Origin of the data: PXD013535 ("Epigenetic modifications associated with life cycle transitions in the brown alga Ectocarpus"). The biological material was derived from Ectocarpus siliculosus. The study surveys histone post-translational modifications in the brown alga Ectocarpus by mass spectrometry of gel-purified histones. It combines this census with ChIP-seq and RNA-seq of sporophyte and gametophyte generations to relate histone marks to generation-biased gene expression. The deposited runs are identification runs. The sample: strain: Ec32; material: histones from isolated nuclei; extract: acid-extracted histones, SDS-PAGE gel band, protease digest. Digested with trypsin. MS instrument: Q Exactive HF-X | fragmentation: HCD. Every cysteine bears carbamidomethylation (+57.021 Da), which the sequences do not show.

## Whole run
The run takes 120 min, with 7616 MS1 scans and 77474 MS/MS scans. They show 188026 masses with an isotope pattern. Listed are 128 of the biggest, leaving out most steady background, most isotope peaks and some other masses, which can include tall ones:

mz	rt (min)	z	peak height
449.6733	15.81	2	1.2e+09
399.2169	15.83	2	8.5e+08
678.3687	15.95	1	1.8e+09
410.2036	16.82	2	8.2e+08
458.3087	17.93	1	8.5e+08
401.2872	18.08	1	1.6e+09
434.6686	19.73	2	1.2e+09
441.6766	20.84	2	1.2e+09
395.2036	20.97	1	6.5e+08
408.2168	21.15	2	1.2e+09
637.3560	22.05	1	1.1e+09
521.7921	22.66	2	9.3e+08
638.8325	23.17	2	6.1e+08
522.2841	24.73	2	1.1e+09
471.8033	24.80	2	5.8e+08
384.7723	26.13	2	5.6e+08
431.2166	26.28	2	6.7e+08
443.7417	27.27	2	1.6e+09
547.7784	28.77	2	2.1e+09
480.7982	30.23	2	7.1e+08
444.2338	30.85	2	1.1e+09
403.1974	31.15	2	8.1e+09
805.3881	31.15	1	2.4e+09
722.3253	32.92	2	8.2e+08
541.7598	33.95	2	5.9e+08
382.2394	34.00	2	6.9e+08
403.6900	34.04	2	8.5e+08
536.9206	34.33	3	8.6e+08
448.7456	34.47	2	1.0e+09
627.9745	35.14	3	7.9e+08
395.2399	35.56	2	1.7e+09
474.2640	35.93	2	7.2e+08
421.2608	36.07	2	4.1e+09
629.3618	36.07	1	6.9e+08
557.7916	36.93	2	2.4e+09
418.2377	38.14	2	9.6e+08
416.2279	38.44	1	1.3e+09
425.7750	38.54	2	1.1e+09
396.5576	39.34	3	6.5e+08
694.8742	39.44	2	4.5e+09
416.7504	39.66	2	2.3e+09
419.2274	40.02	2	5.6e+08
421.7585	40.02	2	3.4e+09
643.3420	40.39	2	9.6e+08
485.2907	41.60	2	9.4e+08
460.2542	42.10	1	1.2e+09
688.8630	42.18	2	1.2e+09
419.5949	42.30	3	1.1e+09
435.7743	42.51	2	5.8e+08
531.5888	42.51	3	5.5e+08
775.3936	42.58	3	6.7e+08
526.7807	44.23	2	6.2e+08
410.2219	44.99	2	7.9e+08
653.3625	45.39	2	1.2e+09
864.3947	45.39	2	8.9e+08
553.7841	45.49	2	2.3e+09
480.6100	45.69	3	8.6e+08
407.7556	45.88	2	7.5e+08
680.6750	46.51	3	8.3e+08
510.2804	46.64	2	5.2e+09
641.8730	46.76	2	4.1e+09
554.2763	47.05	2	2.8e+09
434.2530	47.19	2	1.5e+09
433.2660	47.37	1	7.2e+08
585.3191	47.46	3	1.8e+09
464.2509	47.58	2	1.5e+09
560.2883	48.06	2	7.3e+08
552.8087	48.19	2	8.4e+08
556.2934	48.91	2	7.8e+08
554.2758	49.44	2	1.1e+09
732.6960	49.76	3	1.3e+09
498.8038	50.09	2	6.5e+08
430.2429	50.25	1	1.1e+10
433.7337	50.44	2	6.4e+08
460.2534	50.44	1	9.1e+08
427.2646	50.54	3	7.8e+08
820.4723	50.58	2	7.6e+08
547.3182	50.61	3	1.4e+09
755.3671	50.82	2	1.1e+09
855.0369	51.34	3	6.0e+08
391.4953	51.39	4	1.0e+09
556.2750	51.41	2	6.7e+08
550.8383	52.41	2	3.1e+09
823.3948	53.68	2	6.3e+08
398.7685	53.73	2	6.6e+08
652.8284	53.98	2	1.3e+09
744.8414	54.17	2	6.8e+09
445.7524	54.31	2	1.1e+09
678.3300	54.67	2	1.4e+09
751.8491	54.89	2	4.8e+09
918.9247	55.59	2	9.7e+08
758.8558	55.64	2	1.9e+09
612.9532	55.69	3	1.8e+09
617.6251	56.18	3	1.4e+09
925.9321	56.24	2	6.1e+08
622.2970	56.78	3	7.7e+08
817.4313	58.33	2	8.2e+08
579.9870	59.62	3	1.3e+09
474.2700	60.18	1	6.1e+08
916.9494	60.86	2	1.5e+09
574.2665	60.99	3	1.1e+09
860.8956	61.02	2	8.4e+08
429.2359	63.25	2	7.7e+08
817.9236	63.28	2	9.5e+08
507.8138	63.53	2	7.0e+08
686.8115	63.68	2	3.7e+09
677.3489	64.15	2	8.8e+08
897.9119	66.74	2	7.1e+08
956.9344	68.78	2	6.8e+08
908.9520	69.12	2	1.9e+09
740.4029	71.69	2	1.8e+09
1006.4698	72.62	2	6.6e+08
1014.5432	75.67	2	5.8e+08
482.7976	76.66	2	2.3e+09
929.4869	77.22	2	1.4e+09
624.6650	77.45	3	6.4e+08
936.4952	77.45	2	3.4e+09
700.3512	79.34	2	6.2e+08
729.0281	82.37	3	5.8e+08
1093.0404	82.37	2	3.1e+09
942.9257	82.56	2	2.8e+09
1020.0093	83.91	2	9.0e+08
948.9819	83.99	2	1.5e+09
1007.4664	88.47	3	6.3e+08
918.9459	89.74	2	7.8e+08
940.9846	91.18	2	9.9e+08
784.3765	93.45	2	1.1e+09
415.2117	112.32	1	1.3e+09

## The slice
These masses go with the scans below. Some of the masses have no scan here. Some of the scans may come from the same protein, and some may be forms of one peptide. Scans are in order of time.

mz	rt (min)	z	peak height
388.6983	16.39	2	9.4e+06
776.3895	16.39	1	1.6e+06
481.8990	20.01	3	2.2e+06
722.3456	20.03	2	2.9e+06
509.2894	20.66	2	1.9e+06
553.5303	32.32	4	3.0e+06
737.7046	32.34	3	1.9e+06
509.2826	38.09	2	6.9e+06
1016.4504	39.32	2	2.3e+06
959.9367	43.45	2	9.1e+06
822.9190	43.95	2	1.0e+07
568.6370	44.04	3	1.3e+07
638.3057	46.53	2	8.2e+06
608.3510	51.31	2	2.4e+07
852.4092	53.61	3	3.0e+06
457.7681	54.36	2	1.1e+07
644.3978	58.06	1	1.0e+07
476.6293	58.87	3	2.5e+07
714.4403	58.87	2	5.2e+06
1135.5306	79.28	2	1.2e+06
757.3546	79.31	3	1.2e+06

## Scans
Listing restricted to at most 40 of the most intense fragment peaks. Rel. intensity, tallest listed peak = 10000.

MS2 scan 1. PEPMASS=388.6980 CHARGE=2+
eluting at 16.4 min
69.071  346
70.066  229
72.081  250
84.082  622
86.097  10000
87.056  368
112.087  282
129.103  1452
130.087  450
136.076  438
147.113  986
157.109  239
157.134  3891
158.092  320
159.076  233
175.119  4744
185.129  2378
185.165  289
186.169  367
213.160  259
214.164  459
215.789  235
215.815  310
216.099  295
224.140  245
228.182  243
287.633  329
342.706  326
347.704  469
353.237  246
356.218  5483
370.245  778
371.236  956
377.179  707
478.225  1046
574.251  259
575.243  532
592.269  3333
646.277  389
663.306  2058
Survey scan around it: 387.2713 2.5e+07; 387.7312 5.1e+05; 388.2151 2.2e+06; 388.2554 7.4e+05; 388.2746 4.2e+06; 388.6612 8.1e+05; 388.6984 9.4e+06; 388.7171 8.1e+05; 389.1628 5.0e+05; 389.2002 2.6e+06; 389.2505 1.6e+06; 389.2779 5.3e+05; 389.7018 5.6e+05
Peak annotations:
  175.119 y1
  377.179 y3
  478.225 y4
  592.269 y5
  663.306 y6
  185.129 b2
  157.109 y1-18
  158.092 y1-17
  575.243 y5-17
  287.633 y5-18^2
  646.277 y6-17
  157.134 a2
  216.099 int. NT
  86.097 imm(L/I)
  87.056 imm(N)
  112.087 imm(R-17)
Candidate peptides: {"IANTSDR": "very strong"}

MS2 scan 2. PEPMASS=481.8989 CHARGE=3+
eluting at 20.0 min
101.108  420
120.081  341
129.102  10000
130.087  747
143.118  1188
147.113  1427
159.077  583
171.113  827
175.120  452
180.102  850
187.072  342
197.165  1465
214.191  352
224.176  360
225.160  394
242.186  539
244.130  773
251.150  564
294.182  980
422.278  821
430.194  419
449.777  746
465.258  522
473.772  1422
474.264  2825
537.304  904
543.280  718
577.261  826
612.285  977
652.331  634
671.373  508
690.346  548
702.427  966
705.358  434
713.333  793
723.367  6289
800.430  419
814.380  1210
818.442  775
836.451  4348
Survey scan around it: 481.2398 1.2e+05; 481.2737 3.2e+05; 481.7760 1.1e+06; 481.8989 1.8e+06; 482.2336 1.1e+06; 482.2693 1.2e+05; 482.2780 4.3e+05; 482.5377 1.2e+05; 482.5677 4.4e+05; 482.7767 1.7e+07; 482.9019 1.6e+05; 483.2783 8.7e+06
Peak annotations:
  175.120 y1
  612.285 y6
  713.333 y7
  814.380 y8
  171.113 b2
  143.118 a2
Candidate peptides: {"VASGSEVTTGGGEHR": "strong"}
Probably mixed in: KIADDKFK (2+, m/z 482.78): y1 147.113, b2 242.186, y2 294.182, y3 422.278, y4 537.304, b5 543.280, y5 652.331, b6 671.373, y6 723.367, b7 818.442, y7 836.451

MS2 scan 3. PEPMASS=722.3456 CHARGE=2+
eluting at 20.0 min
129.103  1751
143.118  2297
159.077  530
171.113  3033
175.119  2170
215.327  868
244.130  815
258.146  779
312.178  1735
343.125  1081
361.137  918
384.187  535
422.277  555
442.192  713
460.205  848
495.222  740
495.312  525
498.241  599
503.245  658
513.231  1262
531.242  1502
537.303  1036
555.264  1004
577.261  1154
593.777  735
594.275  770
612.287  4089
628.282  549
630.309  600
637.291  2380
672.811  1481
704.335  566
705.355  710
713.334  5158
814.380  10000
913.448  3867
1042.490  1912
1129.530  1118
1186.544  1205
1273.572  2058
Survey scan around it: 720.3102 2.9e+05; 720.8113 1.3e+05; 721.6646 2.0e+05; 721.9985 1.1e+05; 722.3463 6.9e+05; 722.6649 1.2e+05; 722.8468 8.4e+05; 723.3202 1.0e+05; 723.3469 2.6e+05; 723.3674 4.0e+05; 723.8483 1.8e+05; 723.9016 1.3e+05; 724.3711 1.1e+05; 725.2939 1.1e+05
The same neutral mass as scan 2, in a different charge state and at about the same time. The peaks in common include that scan's b2, y1, y6, y7 and y8.
Peak annotations:
  175.119 y1
  312.178 y2
  498.241 y4
  555.264 y5
  612.287 y6
  713.334 y7
  814.380 y8
  913.448 y9
  1042.490 y10
  1129.530 y11
  1186.544 y12
  593.777 y12^2
  1273.572 y13
  637.291 y13^2
  672.811 y14^2
  171.113 b2
  258.146 b3
  531.242 b6
  630.309 b7
  594.275 y6-18
  628.282 y13-18^2
  384.187 b5-18
  513.231 b6-18
  143.118 a2
  503.245 a6
  159.077 int. AS
  361.137 int. SGSE
Candidate peptides: {"VASGSEVTTGGGEHR": "very strong"}

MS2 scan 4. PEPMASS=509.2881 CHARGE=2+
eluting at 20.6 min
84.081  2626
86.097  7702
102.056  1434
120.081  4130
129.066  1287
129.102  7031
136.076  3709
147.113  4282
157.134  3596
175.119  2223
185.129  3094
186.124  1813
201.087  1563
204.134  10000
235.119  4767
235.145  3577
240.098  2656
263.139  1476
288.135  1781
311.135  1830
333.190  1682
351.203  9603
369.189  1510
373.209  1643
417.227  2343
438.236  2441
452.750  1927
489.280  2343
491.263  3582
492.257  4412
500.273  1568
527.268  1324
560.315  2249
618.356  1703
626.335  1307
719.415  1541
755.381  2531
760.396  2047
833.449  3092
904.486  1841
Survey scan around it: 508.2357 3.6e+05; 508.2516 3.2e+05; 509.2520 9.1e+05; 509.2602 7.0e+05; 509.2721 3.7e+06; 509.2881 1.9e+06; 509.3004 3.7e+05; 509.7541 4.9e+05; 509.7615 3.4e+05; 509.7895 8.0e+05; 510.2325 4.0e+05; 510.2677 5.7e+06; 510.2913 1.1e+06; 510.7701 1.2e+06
Against scan 1, this peptide measures about 241.18 Da heavier. Shared peaks include that scan's b2. Moved by the same mass: scan 1's y3 to 618.356 (y5 here), y5 to 833.449 (y7 here), y6 to 904.486 (y8 here).
Peak annotations:
  147.113 y1
  618.356 y5
  833.449 y7
  417.227 y7^2
  904.486 y8
  452.750 y8^2
  185.129 b2
  129.102 y1-18
  351.203 y6-18^2
  157.134 a2
  84.081 imm(K-17)
  86.097 imm(L/I)
Candidate peptides: {"IANTSDRLK": "very strong"}

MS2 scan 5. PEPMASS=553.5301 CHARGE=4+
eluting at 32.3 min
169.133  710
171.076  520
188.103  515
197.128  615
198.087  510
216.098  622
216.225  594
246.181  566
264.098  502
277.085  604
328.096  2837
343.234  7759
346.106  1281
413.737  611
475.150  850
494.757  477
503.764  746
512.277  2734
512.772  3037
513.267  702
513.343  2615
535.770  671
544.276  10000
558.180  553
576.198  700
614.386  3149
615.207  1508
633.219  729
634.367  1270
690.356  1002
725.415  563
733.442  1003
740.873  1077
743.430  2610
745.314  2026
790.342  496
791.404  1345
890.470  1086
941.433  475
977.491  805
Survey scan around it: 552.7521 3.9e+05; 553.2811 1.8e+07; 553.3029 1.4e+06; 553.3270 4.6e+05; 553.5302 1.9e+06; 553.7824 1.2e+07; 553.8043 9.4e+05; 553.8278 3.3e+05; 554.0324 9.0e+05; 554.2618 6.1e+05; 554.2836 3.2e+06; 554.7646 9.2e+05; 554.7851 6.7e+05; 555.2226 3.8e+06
Peak annotations:
  690.356 y14^2
  740.873 y15^2
  791.404 y16^2
  977.491 y20^2
Candidate peptides: {"VASGSEVTTGGGEHRVDITGGPK": "weak"}
Probably mixed in: QSM[+15.9949]ETGLPVK (2+, m/z 553.28): b2 216.098, y2 246.181, y3 343.234, y5 513.343, y6 614.386, y7 743.430, y8 890.470

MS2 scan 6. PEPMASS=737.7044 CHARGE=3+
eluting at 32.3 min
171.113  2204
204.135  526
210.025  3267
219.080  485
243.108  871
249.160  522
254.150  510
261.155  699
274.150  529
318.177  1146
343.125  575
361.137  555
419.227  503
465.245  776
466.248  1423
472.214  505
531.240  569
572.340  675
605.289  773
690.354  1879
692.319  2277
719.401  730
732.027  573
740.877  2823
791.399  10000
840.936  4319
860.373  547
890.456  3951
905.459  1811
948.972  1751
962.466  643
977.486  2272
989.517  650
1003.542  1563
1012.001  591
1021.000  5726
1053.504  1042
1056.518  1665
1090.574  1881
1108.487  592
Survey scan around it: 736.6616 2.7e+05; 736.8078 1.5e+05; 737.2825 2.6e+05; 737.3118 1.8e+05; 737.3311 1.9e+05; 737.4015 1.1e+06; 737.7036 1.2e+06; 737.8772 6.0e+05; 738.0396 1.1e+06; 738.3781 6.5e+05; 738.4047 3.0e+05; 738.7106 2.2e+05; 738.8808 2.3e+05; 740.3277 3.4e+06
Against scan 3, this peptide measures about 767.41 Da heavier. Shared peaks include scan 3's b2 and b6. Moved by the same mass, divided by the ion's charge: scan 3's y12^2 to 977.486 (y20^2 here), y13^2 to 1021.000 (y21^2 here), y14^2 to 1056.518 (y22^2 here).
Peak annotations:
  572.340 y6
  690.354 y14^2
  740.877 y15^2
  791.399 y16^2
  840.936 y17^2
  905.459 y18^2
  948.972 y19^2
  977.486 y20^2
  1021.000 y21^2
  1056.518 y22^2
  171.113 b2
  531.240 b6
  1012.001 y21-18^2
  732.027 prec-17^3
  361.137 int. SGSE
Candidate peptides: {"VASGSEVTTGGGEHRVDITGGPK": "strong"}
Probably mixed in: AANQSIVVSGESGAGK (2+, m/z 737.88): y2 204.135, y5 419.227, b5 472.214, y7 605.289, y8 692.319, y10 890.456, y11 1003.542, y12 1090.574

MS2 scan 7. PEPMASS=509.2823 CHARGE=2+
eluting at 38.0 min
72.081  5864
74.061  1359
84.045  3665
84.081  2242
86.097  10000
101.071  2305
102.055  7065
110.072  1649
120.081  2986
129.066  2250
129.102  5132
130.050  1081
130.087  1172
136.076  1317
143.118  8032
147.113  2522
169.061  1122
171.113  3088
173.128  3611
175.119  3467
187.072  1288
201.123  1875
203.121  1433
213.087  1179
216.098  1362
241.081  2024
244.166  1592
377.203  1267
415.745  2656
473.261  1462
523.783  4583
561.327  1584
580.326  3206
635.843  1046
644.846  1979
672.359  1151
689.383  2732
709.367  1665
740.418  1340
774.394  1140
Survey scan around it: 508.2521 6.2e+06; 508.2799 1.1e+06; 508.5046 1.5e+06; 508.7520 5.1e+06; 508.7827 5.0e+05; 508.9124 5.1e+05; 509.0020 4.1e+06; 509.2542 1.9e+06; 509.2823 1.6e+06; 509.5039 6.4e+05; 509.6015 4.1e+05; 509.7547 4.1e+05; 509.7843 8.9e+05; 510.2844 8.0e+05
Peak annotations:
  147.113 y1
  377.203 y3
  561.327 y5
  689.383 y6
  129.066 b2
  216.098 b3
  129.102 y1-18
  130.087 y1-17
  473.261 y4-17
  672.359 y6-17
  101.071 a2
  74.061 imm(T)
  84.045 imm(E-18)
  84.081 imm(K-17)
  86.097 imm(L/I)
  102.055 imm(E)
Candidate peptides: {"GASIQALTEK": "very strong"}

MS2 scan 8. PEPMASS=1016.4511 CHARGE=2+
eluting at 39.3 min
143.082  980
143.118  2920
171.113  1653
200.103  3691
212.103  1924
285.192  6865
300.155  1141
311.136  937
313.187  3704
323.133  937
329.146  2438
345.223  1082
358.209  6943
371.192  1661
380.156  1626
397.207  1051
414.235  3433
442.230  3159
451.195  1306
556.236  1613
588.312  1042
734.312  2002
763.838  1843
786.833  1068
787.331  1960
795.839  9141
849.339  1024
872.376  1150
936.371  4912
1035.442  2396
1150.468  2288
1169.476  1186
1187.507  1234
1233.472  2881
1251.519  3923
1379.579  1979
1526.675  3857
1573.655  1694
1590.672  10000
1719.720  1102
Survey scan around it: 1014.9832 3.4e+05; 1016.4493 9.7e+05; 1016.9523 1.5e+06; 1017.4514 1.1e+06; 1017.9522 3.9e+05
Peak annotations:
  358.209 y3
  734.312 y6
  849.339 y7
  936.371 y8
  1035.442 y9
  1150.468 y10
  1251.519 y11
  1379.579 y13
  1590.672 y15
  795.839 y15^2
  1719.720 y16
  143.082 b2
  200.103 b3
  313.187 b4
  442.230 b5
  872.376 y8-64
  1526.675 y15-64
  1573.655 y15-17
  763.838 y15-64^2
  786.833 y15-18^2
  787.331 y15-17^2
  285.192 a4
  414.235 a5
  143.118 int. GI-28
  171.113 int. GI
  212.103 int. PN
  300.155 int. GIE
  371.192 int. AGIE
  397.207 int. GIEP
  556.236 int. PNGATD
Candidate peptides: {"AAGIEPNGATDVSDM[+15.9949]NDPNK": "very strong"}

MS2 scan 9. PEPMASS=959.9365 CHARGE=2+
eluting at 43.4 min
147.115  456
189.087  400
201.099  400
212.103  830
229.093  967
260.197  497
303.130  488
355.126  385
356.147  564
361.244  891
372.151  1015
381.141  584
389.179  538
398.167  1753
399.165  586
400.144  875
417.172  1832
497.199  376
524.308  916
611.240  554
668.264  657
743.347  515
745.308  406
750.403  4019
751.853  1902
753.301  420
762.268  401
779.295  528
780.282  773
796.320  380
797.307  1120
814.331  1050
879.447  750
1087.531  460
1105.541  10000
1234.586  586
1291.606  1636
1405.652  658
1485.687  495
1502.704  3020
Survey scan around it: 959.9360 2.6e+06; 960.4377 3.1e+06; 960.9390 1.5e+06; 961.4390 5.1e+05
Peak annotations:
  147.115 y1
  260.197 y2
  361.244 y3
  524.308 y4
  750.403 y6
  879.447 y7
  1105.541 y9
  1234.586 y10
  1291.606 y11
  1405.652 y12
  1502.704 y13
  751.853 y13^2
  189.087 b2
  303.130 b3
  417.172 b4
  814.331 b8
  1087.531 y9-18
  1485.687 y13-17
  743.347 y13-17^2
  399.165 b4-18
  400.144 b4-17
  497.199 b5-17
  611.240 b6-17
  668.264 b7-17
  796.320 b8-18
  797.307 b8-17
  389.179 a4
  201.099 int. NN-28
  212.103 int. NP
  229.093 int. NN
  356.147 int. EPE
  398.167 int. PNGE
  745.308 int. PEEPEY
Candidate peptides: {"TSNNPNGEPEEPEYTLK": "very strong"}

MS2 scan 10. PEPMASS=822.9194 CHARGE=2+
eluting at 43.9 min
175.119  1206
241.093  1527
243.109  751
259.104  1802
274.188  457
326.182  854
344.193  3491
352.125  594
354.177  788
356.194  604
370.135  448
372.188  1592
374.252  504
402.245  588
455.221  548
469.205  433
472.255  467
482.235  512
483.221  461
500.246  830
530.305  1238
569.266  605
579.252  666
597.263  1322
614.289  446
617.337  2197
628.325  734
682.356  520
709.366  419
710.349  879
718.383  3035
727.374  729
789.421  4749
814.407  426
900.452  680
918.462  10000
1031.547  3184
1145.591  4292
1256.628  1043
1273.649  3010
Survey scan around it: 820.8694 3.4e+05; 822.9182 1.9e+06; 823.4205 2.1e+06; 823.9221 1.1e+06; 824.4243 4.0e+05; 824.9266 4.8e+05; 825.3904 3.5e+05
Peak annotations:
  175.119 y1
  274.188 y2
  402.245 y3
  530.305 y5
  617.337 y6
  718.383 y7
  789.421 y8
  918.462 y9
  1031.547 y10
  1145.591 y11
  1273.649 y12
  259.104 b4
  372.188 b5
  500.246 b6
  614.289 b7
  727.374 b8
  900.452 y9-18
  1256.628 y12-17
  628.325 y12-18^2
  241.093 b4-18
  354.177 b5-18
  482.235 b6-18
  483.221 b6-17
  597.263 b7-17
  709.366 b8-18
  710.349 b8-17
  344.193 a5
  472.255 a6
  814.407 prec-17^2
  243.109 int. QN
  356.194 int. IQN
Candidate peptides: {"GGSGIQNIEATSGAQVR": "very strong"}

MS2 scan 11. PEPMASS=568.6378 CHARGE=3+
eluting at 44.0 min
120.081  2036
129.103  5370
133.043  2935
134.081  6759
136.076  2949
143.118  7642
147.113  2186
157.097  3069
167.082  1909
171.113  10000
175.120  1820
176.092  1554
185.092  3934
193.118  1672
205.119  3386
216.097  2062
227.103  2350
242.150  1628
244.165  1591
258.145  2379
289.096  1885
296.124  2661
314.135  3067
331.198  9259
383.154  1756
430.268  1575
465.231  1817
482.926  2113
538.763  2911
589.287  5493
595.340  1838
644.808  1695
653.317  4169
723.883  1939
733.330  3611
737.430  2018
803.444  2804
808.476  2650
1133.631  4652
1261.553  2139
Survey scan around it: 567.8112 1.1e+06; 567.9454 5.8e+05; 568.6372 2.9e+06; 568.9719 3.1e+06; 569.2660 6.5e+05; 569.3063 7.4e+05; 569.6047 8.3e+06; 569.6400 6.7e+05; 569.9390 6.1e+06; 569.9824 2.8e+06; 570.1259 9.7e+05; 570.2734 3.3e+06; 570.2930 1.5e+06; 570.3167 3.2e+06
Peak annotations:
  147.113 y1
  331.198 y3
  430.268 y4
  737.430 y7
  808.476 y8
  1133.631 y11
  723.883 y14^2
  482.926 y14^3
  171.113 b2
  258.145 b3
  129.103 y1-18
  157.097 y3-18^2
  143.118 a2
  242.150 int. VAA
  296.124 int. PSE-18
  314.135 int. PSE
Candidate peptides: {"VASPSEPEVAAVHVPSK": "very strong"}

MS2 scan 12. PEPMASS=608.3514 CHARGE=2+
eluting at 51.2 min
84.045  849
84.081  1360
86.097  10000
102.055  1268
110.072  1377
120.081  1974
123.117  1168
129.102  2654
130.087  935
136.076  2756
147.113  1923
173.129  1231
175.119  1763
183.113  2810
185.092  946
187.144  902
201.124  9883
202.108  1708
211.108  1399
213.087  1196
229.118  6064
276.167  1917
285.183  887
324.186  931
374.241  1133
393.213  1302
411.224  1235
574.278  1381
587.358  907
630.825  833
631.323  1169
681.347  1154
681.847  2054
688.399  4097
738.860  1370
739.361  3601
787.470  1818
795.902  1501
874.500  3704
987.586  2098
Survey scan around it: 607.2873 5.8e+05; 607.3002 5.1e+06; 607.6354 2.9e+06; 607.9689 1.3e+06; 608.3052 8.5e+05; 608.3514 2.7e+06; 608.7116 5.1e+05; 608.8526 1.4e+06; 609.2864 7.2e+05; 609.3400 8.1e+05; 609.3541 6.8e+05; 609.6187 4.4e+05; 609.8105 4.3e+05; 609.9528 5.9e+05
Peak annotations:
  147.113 y1
  374.241 y3
  587.358 y5
  688.399 y6
  787.470 y7
  874.500 y8
  987.586 y9
  229.118 b2
  129.102 y1-18
  130.087 y1-17
  211.108 b2-18
  411.224 b4-18
  102.055 a1
  201.124 a2
  84.045 imm(E-18)
  84.081 imm(K-17)
  86.097 imm(L/I)
Candidate peptides: {"EVLSVTNVQVK": "very strong"}

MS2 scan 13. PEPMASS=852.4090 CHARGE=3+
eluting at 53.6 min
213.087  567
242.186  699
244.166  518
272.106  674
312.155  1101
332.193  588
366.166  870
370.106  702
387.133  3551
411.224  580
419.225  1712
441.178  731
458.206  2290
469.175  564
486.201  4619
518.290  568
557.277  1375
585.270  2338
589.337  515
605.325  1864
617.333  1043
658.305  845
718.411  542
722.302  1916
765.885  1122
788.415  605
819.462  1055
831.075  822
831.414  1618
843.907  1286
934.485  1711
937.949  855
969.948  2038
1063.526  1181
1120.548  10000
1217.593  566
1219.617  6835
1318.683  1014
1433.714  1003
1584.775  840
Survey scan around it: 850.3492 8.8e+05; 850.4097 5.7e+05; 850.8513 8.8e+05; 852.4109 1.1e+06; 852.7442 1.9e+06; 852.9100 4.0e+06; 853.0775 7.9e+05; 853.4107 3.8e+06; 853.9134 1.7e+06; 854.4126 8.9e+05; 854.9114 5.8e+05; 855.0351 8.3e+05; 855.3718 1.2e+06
Peak annotations:
  722.302 y6
  969.948 y17^2
  242.186 b2
  617.333 b5
  658.305 y6-64
  937.949 y17-64^2
  589.337 a5
  831.075 prec-64^3
  831.414 prec-64^3 iso1
Candidate peptides: {"LKEM[+15.9949]VPNAVNILENHDPSDEM[+15.9949]K": "weak"}

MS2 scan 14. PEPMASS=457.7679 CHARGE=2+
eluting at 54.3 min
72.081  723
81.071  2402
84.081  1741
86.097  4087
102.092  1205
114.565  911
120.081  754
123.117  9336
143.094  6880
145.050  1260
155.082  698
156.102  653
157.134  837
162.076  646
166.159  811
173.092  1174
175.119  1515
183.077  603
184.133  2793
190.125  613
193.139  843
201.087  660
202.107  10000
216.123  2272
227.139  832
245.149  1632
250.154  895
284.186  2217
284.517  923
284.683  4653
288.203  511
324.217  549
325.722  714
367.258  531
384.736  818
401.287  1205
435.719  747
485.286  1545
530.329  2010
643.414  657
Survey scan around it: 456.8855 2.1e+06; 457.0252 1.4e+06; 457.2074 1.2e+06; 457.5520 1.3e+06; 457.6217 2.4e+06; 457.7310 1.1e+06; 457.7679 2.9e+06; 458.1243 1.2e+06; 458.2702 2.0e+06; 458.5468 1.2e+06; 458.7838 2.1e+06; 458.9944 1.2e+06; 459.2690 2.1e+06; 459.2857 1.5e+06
Peak annotations:
  175.119 y1
  288.203 y2
  401.287 y3
  530.329 y4
  643.414 y5
  201.087 b2
  384.736 y7-17^2
  183.077 b2-18
  173.092 a2
  86.097 imm(L/I)
Candidate peptides: {"EAALELIR": "strong"}

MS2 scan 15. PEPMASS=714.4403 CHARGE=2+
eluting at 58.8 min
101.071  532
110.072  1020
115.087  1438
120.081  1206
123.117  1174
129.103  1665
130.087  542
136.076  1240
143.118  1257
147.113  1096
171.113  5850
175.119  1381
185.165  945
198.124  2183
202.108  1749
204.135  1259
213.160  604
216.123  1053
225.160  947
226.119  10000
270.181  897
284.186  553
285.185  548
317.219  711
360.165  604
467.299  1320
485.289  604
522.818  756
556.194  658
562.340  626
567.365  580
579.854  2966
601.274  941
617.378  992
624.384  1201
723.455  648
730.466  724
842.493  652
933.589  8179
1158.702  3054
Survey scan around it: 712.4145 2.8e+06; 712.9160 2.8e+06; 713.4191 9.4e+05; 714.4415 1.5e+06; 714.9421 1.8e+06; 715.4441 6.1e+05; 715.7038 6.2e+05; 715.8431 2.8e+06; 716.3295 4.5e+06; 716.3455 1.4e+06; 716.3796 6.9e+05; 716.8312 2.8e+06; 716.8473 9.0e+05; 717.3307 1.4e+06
Peak annotations:
  147.113 y1
  204.135 y2
  317.219 y3
  567.365 y5
  624.384 y6
  723.455 y7
  933.589 y9
  467.299 y9^2
  1158.702 y11
  579.854 y11^2
  171.113 b2
  270.181 b3
  129.103 y1-18
  130.087 y1-17
  522.818 y10-17^2
  143.118 a2
  185.165 int. LV-28
  198.124 int. PQ-28
  213.160 int. LV
  226.119 int. PQ
  617.378 int. PLVGHI
  101.071 imm(Q)
  110.072 imm(H)
Candidate peptides: {"VAVPQPLVGHIIGK": "very strong"}

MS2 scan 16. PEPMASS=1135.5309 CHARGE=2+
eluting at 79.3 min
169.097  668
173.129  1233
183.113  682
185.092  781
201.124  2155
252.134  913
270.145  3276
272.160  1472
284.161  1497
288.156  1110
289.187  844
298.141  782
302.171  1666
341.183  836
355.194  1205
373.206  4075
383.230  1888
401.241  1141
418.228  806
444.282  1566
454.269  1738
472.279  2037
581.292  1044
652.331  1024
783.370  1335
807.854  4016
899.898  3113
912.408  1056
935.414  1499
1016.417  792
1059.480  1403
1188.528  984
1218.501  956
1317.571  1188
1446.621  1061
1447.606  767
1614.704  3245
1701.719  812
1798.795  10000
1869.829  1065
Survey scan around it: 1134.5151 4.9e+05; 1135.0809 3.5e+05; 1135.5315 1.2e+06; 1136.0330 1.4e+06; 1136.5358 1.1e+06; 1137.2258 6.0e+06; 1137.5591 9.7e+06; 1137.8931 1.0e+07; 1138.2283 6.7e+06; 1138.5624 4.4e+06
Peak annotations:
  289.187 y3
  418.228 y4
  581.292 y5
  652.331 y6
  783.370 y7
  912.408 y8
  1059.480 y9
  1188.528 y10
  1317.571 y11
  1446.621 y12
  1614.704 y14
  807.854 y14^2
  1701.719 y15
  1798.795 y16
  899.898 y16^2
  1869.829 y17
  935.414 y17^2
  201.124 b2
  288.156 b3
  401.241 b4
  472.279 b5
  272.160 y3-17
  183.113 b2-18
  270.145 b3-18
  383.230 b4-18
  454.269 b5-18
  173.129 a2
  444.282 a5
  169.097 int. AP
  185.092 int. PS
  284.161 int. TSL-18
  298.141 int. PAE
  302.171 int. TSL
Candidate peptides: {"VTSLAPSPAEEEFEMAYEAAK": "very strong"}

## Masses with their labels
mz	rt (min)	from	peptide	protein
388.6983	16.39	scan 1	IANTSDR	K Homology domain-containing protein (D8LLL1)
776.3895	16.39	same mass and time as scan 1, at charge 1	IANTSDR	K Homology domain-containing protein (D8LLL1)
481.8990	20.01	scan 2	VASGSEVTTGGGEHR	K Homology domain-containing protein (D8LLL1)
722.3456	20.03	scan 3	VASGSEVTTGGGEHR	K Homology domain-containing protein (D8LLL1)
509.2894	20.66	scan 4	IANTSDRLK	K Homology domain-containing protein (D8LLL1)
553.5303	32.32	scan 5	VASGSEVTTGGGEHRVDITGGPK (uncertain)	K Homology domain-containing protein (D8LLL1), if the peptide is right
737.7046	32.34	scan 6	VASGSEVTTGGGEHRVDITGGPK	K Homology domain-containing protein (D8LLL1)
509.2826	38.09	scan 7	GASIQALTEK	K Homology domain-containing protein (D8LLL1)
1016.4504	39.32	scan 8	AAGIEPNGATDVSDM[+15.9949]NDPNK	K Homology domain-containing protein (D8LLL1)
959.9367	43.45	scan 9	TSNNPNGEPEEPEYTLK	K Homology domain-containing protein (D8LLL1)
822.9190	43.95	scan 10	GGSGIQNIEATSGAQVR	K Homology domain-containing protein (D8LLL1)
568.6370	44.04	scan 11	VASPSEPEVAAVHVPSK	K Homology domain-containing protein (D8LLL1)
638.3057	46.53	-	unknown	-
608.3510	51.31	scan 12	EVLSVTNVQVK	K Homology domain-containing protein (D8LLL1)
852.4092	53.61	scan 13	LKEM[+15.9949]VPNAVNILENHDPSDEM[+15.9949]K (uncertain)	K Homology domain-containing protein (D8LLL1), if the peptide is right
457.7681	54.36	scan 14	EAALELIR	K Homology domain-containing protein (D8LLL1)
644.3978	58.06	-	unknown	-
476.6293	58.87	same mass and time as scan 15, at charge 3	VAVPQPLVGHIIGK	K Homology domain-containing protein (D8LLL1)
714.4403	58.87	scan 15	VAVPQPLVGHIIGK	K Homology domain-containing protein (D8LLL1)
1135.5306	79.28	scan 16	VTSLAPSPAEEEFEMAYEAAK	K Homology domain-containing protein (D8LLL1)
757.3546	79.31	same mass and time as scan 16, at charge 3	VTSLAPSPAEEEFEMAYEAAK	K Homology domain-containing protein (D8LLL1)

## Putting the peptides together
- Scans 1, 2, 3, 4, 6, 7, 8, 9, 10, 11, 12, 14, 15 and 16: 13 peptides of K Homology domain-containing protein (Esi_0037_0044, D8LLL1). These scans cover residues 172-212, 232-248, 274-281, 290-306, 316-325, 332-354, 372-402, 409-419 and 456-464 of its 762 residues. Scans 5 and 13 may belong here too.